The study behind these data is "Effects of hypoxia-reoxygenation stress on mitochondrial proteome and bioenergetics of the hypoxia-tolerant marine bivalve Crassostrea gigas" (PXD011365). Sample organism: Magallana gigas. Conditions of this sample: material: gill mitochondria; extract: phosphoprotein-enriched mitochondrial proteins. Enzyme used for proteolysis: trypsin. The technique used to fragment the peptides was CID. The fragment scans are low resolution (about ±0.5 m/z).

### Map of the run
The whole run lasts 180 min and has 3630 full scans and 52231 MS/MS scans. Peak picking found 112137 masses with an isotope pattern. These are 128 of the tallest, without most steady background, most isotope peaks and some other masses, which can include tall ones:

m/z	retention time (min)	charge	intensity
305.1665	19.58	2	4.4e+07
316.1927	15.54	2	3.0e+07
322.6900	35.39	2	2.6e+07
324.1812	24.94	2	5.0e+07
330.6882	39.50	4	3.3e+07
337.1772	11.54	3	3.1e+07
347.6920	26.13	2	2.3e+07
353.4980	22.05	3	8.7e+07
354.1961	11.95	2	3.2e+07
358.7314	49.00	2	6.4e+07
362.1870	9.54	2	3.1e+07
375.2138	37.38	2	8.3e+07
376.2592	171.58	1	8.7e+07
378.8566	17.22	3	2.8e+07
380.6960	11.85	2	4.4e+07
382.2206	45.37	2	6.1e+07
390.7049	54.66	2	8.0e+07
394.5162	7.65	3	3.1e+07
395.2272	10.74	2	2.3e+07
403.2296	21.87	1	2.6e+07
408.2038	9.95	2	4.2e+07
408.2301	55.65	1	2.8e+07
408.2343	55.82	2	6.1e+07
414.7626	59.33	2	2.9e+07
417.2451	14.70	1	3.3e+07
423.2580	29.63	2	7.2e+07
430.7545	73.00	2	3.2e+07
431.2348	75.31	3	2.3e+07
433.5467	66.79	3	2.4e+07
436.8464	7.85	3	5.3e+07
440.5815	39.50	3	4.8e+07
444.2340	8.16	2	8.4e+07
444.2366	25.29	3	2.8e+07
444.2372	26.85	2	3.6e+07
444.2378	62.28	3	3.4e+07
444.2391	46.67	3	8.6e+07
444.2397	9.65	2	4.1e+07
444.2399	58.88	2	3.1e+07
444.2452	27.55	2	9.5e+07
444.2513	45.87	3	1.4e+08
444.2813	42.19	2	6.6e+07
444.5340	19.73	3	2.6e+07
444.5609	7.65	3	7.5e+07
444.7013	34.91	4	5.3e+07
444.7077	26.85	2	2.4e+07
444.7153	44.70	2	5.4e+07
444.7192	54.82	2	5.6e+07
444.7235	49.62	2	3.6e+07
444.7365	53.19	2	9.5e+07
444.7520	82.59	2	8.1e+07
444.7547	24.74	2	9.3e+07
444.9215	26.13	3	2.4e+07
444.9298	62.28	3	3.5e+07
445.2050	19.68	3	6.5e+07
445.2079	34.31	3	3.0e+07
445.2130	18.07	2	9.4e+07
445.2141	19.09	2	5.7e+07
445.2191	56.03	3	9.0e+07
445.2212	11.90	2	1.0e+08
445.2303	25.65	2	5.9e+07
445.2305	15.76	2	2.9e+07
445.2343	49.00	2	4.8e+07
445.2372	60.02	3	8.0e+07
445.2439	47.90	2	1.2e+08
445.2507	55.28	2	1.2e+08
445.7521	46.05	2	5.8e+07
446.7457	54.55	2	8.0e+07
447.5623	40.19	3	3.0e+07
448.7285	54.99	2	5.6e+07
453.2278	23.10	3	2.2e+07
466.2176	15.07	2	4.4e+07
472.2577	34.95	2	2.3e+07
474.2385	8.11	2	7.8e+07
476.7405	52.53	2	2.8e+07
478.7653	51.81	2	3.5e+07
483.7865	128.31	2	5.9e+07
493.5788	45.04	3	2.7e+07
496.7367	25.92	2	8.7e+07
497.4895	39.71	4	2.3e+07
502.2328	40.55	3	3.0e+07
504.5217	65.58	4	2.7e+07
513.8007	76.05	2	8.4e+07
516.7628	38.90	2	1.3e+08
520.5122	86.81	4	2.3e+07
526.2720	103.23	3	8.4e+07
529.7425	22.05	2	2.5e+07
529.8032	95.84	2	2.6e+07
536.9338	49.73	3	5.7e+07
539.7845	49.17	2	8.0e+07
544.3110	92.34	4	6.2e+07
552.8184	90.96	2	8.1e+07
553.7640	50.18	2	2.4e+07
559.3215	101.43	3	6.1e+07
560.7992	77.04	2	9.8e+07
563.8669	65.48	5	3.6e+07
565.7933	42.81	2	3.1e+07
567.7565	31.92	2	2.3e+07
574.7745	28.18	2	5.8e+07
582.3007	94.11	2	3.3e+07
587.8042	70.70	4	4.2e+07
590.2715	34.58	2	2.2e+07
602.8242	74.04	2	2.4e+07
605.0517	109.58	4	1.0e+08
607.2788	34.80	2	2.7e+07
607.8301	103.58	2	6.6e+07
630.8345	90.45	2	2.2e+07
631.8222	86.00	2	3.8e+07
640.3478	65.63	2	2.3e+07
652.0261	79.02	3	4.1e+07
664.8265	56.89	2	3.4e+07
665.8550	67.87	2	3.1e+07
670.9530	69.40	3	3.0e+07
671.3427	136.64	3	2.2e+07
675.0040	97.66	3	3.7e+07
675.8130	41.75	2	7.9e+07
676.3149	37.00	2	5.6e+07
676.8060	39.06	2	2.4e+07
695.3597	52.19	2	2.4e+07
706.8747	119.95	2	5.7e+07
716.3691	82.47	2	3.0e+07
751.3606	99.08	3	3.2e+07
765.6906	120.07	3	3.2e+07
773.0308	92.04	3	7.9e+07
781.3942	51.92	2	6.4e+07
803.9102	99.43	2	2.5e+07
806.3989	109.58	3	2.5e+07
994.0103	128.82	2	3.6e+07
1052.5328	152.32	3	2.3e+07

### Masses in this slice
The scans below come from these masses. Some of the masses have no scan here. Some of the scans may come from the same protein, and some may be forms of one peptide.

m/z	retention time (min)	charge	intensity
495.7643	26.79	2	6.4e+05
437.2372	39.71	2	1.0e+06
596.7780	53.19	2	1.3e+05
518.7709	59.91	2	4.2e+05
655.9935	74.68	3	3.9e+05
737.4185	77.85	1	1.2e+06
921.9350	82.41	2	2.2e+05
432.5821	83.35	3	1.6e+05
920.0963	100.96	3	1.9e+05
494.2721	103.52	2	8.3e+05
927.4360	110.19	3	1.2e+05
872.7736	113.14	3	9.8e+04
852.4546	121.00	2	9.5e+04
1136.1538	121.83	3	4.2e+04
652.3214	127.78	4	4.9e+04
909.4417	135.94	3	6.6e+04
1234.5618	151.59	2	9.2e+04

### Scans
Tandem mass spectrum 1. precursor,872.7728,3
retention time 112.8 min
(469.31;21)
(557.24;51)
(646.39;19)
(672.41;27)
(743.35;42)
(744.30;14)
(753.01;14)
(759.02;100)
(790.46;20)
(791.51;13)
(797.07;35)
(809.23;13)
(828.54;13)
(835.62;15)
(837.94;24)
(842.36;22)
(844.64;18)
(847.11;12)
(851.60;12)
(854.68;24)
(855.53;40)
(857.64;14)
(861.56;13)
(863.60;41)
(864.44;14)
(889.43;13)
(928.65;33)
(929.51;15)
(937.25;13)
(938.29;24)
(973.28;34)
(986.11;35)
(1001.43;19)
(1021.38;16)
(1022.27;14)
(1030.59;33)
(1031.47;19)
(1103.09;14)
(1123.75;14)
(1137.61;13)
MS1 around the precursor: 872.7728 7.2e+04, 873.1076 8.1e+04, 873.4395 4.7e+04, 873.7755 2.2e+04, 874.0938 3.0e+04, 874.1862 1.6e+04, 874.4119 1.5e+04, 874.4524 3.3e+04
Peak labels:
* 557.24 = y5
* 743.35 = y7 or b7
* 986.11 = y19++
* 973.28 = b19++
* 928.65 = b18-H2O++ or y18-H2O++
* 672.41 = y6 or y13++
* 842.36 = y8
* 646.39 = b6
* 844.64 = b16++ or b8
* 835.62 = b16-H2O++
* 1103.09 = y21++
Assignment: AINLYAPTSVENVDVTSVADPPSEK, probability 90%
From: Echinoderm microtubule-associated protein-like 1 (CGI_10005339, K1PWP8, Magallana gigas)

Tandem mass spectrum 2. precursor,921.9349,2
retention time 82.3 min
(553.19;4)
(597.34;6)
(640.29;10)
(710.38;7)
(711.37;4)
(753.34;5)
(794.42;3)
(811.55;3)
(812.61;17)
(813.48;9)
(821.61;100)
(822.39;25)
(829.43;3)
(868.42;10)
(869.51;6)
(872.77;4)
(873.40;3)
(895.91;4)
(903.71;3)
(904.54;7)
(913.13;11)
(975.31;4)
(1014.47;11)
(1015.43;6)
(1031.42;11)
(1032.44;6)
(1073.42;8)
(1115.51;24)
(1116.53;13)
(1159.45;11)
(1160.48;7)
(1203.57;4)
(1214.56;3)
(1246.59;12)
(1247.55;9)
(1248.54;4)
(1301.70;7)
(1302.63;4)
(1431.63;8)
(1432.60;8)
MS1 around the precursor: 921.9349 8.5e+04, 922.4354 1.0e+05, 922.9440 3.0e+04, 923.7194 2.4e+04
Peak labels:
* 821.61 = y15++
* 1246.59 = y11
* 913.13 = precursor-H2O++
* 1014.47 = y8-NH3
* 1159.45 = y10
* 1031.42 = y8
* 868.42 = y7
* 640.29 = y5
* 1247.55 = y11 isotope
* 1431.63 = y13
* 1432.60 = y13 isotope
* 1073.42 = b11-NH3
* 1160.48 = y10 isotope
* 1032.44 = y8 isotope
* 1015.43 = y8-NH3 isotope
* 869.51 = y7 isotope
* 597.34 = b6
* 753.34 = y6
* 975.31 = b10
* 1203.57 = b12
* 553.19 = y4
* 794.42 = b9-H2O
Assignment: SNPLGQSGAYDLSNTYR, probability 99%
From: Uncharacterized protein (A0A8W8MR14, Magallana gigas)

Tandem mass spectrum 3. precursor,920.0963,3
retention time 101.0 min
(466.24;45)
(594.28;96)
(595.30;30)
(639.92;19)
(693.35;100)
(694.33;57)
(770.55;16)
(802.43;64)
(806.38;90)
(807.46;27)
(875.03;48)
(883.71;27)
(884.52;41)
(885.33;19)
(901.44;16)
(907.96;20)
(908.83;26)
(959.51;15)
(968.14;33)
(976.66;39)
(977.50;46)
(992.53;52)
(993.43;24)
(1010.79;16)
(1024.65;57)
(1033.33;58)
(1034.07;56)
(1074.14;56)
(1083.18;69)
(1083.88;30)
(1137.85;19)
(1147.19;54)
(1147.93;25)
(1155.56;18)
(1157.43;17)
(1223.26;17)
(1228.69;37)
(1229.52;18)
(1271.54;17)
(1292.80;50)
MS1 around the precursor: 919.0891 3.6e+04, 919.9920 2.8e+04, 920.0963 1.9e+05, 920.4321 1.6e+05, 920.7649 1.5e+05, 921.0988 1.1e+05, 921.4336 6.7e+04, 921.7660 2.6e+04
Peak labels:
* 693.35 = y5
* 594.28 = y4
* 806.38 = y6
* 1083.18 = b18++
* 802.43 = b14++
* 1033.33 = b17++
* 1074.14 = b18-H2O++
* 1147.19 = b19++
* 992.53 = y7
* 1292.80 = b21++
* 875.03 = b15-H2O++
* 466.24 = y3
* 1228.69 = b20++
* 595.30 = y4 isotope
* 807.46 = y6 isotope
* 883.71 = b15++
* 993.43 = y7 isotope
* 1155.56 = y8
* 1223.26 = y19++
* 1157.43 = y18++
Assignment: LAEMEQQKEDGQTDYWLVQYQR, probability 99%
From: E3 ubiquitin-protein ligase LRSAM1 (A0A8W8LG22, Magallana gigas)

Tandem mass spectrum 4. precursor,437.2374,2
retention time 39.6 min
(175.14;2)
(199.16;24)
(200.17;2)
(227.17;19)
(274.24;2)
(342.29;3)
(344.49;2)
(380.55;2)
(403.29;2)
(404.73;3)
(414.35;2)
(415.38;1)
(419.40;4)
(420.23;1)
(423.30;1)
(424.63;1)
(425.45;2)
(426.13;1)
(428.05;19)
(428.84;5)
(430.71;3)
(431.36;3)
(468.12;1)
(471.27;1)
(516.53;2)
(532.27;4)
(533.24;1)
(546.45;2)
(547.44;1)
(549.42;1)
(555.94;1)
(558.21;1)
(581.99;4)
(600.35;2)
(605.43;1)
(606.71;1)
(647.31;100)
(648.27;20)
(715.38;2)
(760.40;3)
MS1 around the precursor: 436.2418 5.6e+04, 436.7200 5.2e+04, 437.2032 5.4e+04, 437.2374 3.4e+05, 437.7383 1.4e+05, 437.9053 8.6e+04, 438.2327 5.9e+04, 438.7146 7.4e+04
Peak labels:
* 647.31 = y5
* 199.16 = a2
* 648.27 = y5 isotope
* 227.17 = b2
* 428.05 = precursor-H2O++
* 532.27 = y4
* 760.40 = y6
* 342.29 = b3
* 274.24 = y2
* 403.29 = y3
* 533.24 = y4 isotope
Assignment: LIDEEVR, probability 99%
From: AFG3-like protein 2 (CGI_10019392, K1PNC7, Magallana gigas)

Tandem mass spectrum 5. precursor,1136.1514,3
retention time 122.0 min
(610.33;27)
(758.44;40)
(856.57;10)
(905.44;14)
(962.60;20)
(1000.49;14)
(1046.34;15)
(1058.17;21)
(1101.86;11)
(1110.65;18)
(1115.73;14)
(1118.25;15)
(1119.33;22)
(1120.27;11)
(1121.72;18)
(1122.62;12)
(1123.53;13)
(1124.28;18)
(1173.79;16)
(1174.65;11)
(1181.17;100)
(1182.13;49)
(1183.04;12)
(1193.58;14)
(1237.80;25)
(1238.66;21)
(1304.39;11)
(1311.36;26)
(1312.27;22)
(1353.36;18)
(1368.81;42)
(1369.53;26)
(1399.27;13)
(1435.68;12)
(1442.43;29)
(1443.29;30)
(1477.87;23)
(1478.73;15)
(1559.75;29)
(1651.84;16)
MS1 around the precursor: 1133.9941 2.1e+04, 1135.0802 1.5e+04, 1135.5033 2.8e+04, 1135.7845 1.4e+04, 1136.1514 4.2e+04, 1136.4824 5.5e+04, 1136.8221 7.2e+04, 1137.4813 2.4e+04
Peak labels:
* 1181.17 = y20++
* 1368.81 = y23++
* 758.44 = y13++
* 1442.43 = y24++
* 610.33 = y5
* 1311.36 = y22++
* 1237.80 = y21++
* 1477.87 = y25++
* 1121.72 = y19-H2O++
* 1046.34 = b8
* 1193.58 = y10
* 905.44 = a7
* 1399.27 = b23++
Assignment: C(cam)EYAFDFITPC(cam)AC(pam)NQPPQPQDKDPHDEL, probability 35%
From: Glucosidase 2 subunit beta (A0A8W8L0L3, Magallana gigas), if the peptide is right

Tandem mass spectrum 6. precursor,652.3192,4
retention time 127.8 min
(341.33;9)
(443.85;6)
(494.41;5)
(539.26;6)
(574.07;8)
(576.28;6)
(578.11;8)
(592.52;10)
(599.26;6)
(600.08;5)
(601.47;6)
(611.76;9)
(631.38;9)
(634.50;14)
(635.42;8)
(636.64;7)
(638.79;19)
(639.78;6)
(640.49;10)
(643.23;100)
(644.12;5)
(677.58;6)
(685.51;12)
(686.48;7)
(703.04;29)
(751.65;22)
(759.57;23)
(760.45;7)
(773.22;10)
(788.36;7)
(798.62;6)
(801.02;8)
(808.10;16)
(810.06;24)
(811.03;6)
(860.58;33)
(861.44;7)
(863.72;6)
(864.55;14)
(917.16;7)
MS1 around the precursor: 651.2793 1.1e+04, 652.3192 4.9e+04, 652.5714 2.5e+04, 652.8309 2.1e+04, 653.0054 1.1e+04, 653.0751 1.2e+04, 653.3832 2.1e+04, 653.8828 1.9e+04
Peak labels:
* 860.58 = y15++
* 703.04 = y12++
* 810.06 = y14++
* 759.57 = y13++
* 773.22 = b7
* 592.52 = b11-H2O++
* 611.76 = y16+++
* 574.07 = y15+++
* 917.16 = y16++
* 443.85 = b8++
* 601.47 = b11++
* 494.41 = b9++
Assignment: SRDIDGEITTLTSYLNTDYGKDK via the M+1 peak, probability 80% / SRDIDGEITTLTSYLN(deam)TDYGKDK, probability 5%
From: Glucosidase 2 subunit beta (A0A8W8L0L3, Magallana gigas)

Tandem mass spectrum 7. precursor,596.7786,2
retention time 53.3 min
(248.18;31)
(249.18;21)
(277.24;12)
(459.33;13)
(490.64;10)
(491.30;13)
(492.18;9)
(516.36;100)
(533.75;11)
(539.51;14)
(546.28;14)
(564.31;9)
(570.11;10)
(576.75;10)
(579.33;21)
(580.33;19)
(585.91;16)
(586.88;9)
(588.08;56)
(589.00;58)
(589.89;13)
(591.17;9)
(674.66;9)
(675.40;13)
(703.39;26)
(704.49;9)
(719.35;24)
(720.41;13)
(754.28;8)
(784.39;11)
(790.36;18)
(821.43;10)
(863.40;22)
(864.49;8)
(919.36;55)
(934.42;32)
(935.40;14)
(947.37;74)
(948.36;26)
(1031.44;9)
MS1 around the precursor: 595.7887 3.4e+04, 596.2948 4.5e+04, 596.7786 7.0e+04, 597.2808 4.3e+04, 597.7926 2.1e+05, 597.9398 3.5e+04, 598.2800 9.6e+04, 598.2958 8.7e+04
Peak labels:
* 588.08 = precursor-H2O++
* 719.35 = y7
* 539.51 = y10++
* 720.41 = y7 isotope
* 490.64 = y9++
Assignment: DPC(cam)TSSIGLDK, probability 75%
From: thioredoxin-disulfide reductase (NADPH) (CGI_10022651, K1PU86, Magallana gigas), if the peptide is right

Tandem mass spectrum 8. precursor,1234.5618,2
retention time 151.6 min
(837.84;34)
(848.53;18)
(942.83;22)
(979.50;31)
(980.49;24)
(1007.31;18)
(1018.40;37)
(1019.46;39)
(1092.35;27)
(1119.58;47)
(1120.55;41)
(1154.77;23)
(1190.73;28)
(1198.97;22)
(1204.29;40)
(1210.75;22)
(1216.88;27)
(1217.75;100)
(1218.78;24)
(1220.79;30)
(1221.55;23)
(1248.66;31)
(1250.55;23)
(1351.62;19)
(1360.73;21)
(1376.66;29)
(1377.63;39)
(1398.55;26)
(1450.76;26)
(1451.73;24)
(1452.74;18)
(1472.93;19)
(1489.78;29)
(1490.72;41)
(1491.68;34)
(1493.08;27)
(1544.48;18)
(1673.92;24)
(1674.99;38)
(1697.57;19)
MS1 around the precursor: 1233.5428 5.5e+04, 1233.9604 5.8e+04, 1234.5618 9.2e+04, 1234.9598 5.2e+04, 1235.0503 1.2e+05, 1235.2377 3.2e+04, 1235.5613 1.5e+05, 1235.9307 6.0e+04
Peak labels:
* 1119.58 = y10
* 1120.55 = y10 isotope
* 1490.72 = b13-NH3
* 1018.40 = y9
* 1491.68 = b13-NH3 isotope
* 1248.66 = y11
* 979.50 = b8
* 1489.78 = y13
* 1376.66 = y12
* 1450.76 = b12
* 1451.73 = b12 isotope
* 980.49 = b8 isotope
* 848.53 = b7-H2O
Assignment: FEDMVEDILQETGDEDNVEIK, probability 90%
From: AFG3-like protein 2 (CGI_10019392, K1PNC7, Magallana gigas)

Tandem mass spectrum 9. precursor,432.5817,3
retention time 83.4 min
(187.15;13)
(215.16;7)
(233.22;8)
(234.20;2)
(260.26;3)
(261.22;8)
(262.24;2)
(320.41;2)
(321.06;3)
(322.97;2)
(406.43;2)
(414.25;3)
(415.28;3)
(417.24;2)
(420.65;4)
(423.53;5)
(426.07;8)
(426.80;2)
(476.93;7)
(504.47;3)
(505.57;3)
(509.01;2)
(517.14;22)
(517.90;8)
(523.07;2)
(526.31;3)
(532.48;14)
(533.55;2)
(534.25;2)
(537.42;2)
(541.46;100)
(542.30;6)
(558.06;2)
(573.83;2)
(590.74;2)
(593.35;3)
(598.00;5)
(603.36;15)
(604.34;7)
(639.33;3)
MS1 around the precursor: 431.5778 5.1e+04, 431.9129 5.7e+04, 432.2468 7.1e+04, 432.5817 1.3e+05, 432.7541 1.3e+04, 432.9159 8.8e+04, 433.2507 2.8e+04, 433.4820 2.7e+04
Peak labels:
* 541.46 = y9++
* 532.48 = y9-H2O++
* 187.15 = a2
* 426.07 = y7++
* 476.93 = y8++
* 215.16 = b2
* 598.00 = y10++
* 526.31 = y4
* 639.33 = y5
Assignment: TLETLVIDVHR, probability 99%
From: E3 ubiquitin-protein ligase LRSAM1 (A0A8W8LG22, Magallana gigas)

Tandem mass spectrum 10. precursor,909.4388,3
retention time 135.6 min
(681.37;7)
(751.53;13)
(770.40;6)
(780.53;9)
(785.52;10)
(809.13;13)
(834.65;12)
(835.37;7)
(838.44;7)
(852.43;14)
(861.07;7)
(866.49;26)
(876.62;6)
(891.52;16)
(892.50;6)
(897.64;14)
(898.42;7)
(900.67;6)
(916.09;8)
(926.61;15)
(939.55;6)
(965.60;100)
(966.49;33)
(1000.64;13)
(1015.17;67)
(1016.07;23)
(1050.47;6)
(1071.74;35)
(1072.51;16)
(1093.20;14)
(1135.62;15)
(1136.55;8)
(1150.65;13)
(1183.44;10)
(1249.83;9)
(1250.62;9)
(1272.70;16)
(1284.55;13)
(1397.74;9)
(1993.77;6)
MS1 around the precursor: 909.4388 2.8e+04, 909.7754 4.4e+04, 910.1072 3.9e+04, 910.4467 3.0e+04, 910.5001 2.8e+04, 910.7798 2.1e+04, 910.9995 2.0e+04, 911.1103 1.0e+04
Peak labels:
* 965.60 = y8 or y17++
* 1015.17 = y18++
* 1071.74 = y19++
* 866.49 = y15++
* 1135.62 = y20++
* 809.13 = y14++
* 751.53 = y13++
* 834.65 = y7
* 1183.44 = y10-H2O or y21-H2O++
* 1249.83 = y23++
* 780.53 = b8-NH3
* 916.09 = y16++
* 681.37 = b7-NH3
Assignment: LDGGNQLVVVDDANDHVMSVWDLSK, probability 90%
From: Echinoderm microtubule-associated protein-like 1 (CGI_10005339, K1PWP8, Magallana gigas)

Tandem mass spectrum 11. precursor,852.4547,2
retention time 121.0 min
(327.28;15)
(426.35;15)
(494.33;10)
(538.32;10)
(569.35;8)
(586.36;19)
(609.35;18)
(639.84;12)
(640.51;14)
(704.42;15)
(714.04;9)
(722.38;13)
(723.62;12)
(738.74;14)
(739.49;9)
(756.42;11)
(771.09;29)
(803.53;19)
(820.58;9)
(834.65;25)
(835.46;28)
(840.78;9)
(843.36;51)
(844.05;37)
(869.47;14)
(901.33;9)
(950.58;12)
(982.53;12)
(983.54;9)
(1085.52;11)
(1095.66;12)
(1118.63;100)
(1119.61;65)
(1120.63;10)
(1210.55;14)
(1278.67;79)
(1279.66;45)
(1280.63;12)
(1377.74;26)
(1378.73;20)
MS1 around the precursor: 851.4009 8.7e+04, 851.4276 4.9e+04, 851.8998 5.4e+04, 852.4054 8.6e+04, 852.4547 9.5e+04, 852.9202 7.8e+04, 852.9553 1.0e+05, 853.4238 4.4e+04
Peak labels:
* 1118.63 = y10
* 1278.67 = y11
* 1119.61 = y10 isotope
* 843.36 = precursor-H2O++
* 1279.66 = y11 isotope
* 1377.74 = y12
* 1378.73 = y12 isotope
* 586.36 = b5
* 803.53 = y7
* 327.28 = b3
* 704.42 = y6
* 426.35 = b4
* 639.84 = y11++
* 982.53 = b9-H2O
* 950.58 = y8
* 569.35 = b5-NH3
Assignment: LNVVC(cam)PAFVDTDLIK, probability 99%
From: 15-hydroxyprostaglandin dehydrogenase [NAD(+)] (CGI_10008555, K1QD88, Magallana gigas)

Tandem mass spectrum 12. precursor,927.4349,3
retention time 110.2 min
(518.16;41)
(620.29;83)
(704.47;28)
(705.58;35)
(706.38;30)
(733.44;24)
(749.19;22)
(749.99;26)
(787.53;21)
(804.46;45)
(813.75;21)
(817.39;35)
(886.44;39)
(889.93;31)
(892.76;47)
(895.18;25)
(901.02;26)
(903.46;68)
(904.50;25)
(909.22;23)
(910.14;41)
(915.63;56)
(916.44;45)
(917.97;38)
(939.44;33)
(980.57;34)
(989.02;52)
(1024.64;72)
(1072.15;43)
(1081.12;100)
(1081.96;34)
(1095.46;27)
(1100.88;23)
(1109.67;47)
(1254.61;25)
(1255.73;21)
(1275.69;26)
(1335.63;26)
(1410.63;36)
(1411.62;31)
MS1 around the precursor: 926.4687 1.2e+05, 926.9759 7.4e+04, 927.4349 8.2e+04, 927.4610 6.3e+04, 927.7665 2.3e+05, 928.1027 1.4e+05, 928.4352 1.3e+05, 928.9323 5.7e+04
Peak labels:
* 1081.12 = b20++
* 620.29 = y6
* 1024.64 = b19++
* 903.46 = y9
* 989.02 = b18++
* 1109.67 = b21++
* 804.46 = y8
* 1072.15 = b20-H2O++
* 939.44 = b17++
* 889.93 = b16++
* 1275.69 = y13
* 904.50 = y9 isotope
* 733.44 = y7
* 787.53 = y8-NH3
Assignment: ELSDPAHSC(pam)SFYPDASVVAIGTETGR, probability 30%
From: Echinoderm microtubule-associated protein-like 1 (CGI_10005339, K1PWP8, Magallana gigas), if the peptide is right

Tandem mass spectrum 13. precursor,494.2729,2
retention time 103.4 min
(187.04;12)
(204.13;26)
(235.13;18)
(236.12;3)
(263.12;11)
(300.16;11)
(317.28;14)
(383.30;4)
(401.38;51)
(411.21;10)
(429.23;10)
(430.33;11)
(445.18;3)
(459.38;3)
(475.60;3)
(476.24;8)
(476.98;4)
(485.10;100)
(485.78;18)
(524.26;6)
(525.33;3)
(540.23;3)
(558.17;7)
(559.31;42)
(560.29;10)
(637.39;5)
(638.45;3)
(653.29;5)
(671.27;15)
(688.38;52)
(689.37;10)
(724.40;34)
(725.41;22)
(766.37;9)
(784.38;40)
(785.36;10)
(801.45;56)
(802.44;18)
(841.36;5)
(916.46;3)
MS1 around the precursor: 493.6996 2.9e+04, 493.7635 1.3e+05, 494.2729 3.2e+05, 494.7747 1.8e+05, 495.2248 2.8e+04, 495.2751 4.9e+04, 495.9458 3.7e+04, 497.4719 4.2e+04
Peak labels:
* 485.10 = precursor-H2O++
* 801.45 = y7
* 688.38 = y6
* 401.38 = y7++
* 559.31 = y5
* 784.38 = b7
* 204.13 = y2
* 802.44 = y7 isotope
* 671.27 = b6
* 317.28 = y3
* 187.04 = b2
* 430.33 = y4
* 300.16 = b3
* 429.23 = b4
* 785.36 = b7 isotope
* 689.37 = y6 isotope
* 411.21 = b4-H2O
* 560.29 = y5 isotope
* 766.37 = b7-H2O
* 558.17 = b5
* 653.29 = b6-H2O
* 841.36 = b8
* 540.23 = b5-H2O
* 916.46 = y8
Assignment: ADLEELLGK, probability 99%
From: AFG3-like protein 2 (CGI_10019392, K1PNC7, Magallana gigas)

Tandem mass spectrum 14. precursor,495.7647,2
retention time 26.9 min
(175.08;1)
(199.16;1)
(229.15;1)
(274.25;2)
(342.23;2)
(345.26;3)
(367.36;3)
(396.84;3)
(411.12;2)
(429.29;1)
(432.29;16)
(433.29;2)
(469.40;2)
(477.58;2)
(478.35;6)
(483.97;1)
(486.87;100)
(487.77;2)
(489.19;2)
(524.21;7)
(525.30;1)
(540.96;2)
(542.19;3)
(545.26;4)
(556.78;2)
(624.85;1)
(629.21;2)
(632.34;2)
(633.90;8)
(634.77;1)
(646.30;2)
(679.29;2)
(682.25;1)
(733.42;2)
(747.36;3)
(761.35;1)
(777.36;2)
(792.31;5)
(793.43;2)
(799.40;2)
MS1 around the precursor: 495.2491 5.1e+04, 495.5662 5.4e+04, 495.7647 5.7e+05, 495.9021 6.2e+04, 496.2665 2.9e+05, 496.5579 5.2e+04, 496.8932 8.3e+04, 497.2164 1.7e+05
Peak labels:
* 486.87 = precursor-H2O++
* 432.29 = y4
* 545.26 = y5
* 345.26 = y3
* 542.19 = b5-NH3
* 367.36 = y7++
* 646.30 = b6
* 733.42 = y7
* 274.25 = y2
* 433.29 = y4 isotope
Assignment: QETSISAVR, probability 99%
From: Echinoderm microtubule-associated protein-like 1 (CGI_10005339, K1PWP8, Magallana gigas)

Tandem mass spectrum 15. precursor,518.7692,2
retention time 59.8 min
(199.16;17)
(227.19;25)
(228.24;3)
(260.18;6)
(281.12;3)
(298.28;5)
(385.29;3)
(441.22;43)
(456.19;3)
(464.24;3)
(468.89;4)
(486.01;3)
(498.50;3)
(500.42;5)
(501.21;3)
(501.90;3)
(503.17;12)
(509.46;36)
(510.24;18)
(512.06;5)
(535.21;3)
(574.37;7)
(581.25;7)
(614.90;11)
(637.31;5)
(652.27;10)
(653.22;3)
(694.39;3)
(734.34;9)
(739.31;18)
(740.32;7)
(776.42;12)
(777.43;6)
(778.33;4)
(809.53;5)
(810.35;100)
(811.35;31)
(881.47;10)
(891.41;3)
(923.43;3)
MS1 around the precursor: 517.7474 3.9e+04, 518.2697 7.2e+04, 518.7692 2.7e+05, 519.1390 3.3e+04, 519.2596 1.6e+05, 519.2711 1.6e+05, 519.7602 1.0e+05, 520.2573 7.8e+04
Peak labels:
* 810.35 = y8
* 509.46 = precursor-H2O++
* 811.35 = y8 isotope
* 227.19 = b2
* 739.31 = y7
* 199.16 = a2
* 652.27 = y6
* 740.32 = y7 isotope
* 581.25 = y5
* 298.28 = b3
* 456.19 = b5
* 923.43 = y9
* 385.29 = b4
* 653.22 = y6 isotope
Assignment: ILASADDFGK, probability 99%
From: Echinoderm microtubule-associated protein-like 1 (CGI_10005339, K1PWP8, Magallana gigas)

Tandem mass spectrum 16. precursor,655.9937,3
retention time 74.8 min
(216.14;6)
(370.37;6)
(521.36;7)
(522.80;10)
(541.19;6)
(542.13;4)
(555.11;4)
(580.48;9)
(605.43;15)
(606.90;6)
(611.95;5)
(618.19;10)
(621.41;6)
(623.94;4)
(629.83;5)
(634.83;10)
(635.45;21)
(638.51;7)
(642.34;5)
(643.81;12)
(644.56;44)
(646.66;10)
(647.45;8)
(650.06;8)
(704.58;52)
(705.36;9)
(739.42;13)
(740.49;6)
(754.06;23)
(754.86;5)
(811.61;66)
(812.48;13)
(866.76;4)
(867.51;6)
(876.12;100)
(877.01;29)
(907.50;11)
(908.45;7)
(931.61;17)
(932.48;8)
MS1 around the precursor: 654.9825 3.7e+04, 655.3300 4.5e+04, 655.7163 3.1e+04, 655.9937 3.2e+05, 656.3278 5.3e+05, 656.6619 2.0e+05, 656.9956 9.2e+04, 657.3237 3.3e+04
Peak labels:
* 876.12 = y16++
* 811.61 = y15++
* 704.58 = y13++
* 754.06 = y14++
* 605.43 = b11-H2O++
* 739.42 = y7
* 907.50 = y9
* 522.80 = y10++
* 618.19 = y17+++
* 580.48 = y11++
* 650.06 = precursor-H2O+++
* 908.45 = y9 isotope
* 521.36 = b9-H2O++
* 541.19 = b5-H2O
* 216.14 = b2
* 740.49 = y7 isotope
Assignment: NTEDVTFDHPAPSAPLVR, probability 99%
From: E3 ubiquitin-protein ligase LRSAM1 (A0A8W8LG22, Magallana gigas)

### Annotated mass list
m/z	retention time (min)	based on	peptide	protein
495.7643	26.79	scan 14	QETSISAVR	Echinoderm microtubule-associated protein-like 1 (K1PWP8)
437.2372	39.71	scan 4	LIDEEVR	AFG3-like protein 2 (K1PNC7)
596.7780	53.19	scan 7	DPC(cam)TSSIGLDK (uncertain)	thioredoxin-disulfide reductase (NADPH) (K1PU86), if the peptide is right
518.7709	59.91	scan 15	ILASADDFGK	Echinoderm microtubule-associated protein-like 1 (K1PWP8)
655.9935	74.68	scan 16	NTEDVTFDHPAPSAPLVR	E3 ubiquitin-protein ligase LRSAM1 (A0A8W8LG22)
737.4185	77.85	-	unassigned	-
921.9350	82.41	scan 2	SNPLGQSGAYDLSNTYR	Uncharacterized protein (A0A8W8MR14)
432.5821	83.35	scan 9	TLETLVIDVHR	E3 ubiquitin-protein ligase LRSAM1 (A0A8W8LG22)
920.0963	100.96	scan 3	LAEMEQQKEDGQTDYWLVQYQR	E3 ubiquitin-protein ligase LRSAM1 (A0A8W8LG22)
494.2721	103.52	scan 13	ADLEELLGK	AFG3-like protein 2 (K1PNC7)
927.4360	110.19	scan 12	ELSDPAHSC(pam)SFYPDASVVAIGTETGR (only a guess)	Echinoderm microtubule-associated protein-like 1 (K1PWP8), if the peptide is right
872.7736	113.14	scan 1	AINLYAPTSVENVDVTSVADPPSEK	Echinoderm microtubule-associated protein-like 1 (K1PWP8)
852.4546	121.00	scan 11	LNVVC(cam)PAFVDTDLIK	15-hydroxyprostaglandin dehydrogenase [NAD(+)] (K1QD88)
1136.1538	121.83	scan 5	C(cam)EYAFDFITPC(cam)AC(pam)NQPPQPQDKDPHDEL (only a guess)	Glucosidase 2 subunit beta (A0A8W8L0L3), if the peptide is right
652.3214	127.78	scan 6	SRDIDGEITTLTSYLNTDYGKDK via the M+1 peak (uncertain)	Glucosidase 2 subunit beta (A0A8W8L0L3)
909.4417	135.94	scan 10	LDGGNQLVVVDDANDHVMSVWDLSK	Echinoderm microtubule-associated protein-like 1 (K1PWP8)
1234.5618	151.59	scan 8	FEDMVEDILQETGDEDNVEIK	AFG3-like protein 2 (K1PNC7)

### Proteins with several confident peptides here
- Scans 1, 10, 14 and 15: 4 peptides of Echinoderm microtubule-associated protein-like 1 (CGI_10005339, K1PWP8, Magallana gigas). These scans cover residues 114-138, 252-276, 625-633 and 672-681 of its 734 residues. Scan 12 may belong here too.
- Scans 3, 9 and 16: 3 peptides of E3 ubiquitin-protein ligase LRSAM1 (A0A8W8LG22, Magallana gigas). These scans cover residues 231-241, 590-611 and 712-729 of its 814 residues.
- Scans 4, 8 and 13: 3 peptides of AFG3-like protein 2 (CGI_10019392, K1PNC7, Magallana gigas). These scans cover residues 239-259, 711-717 and 754-762 of its 834 residues.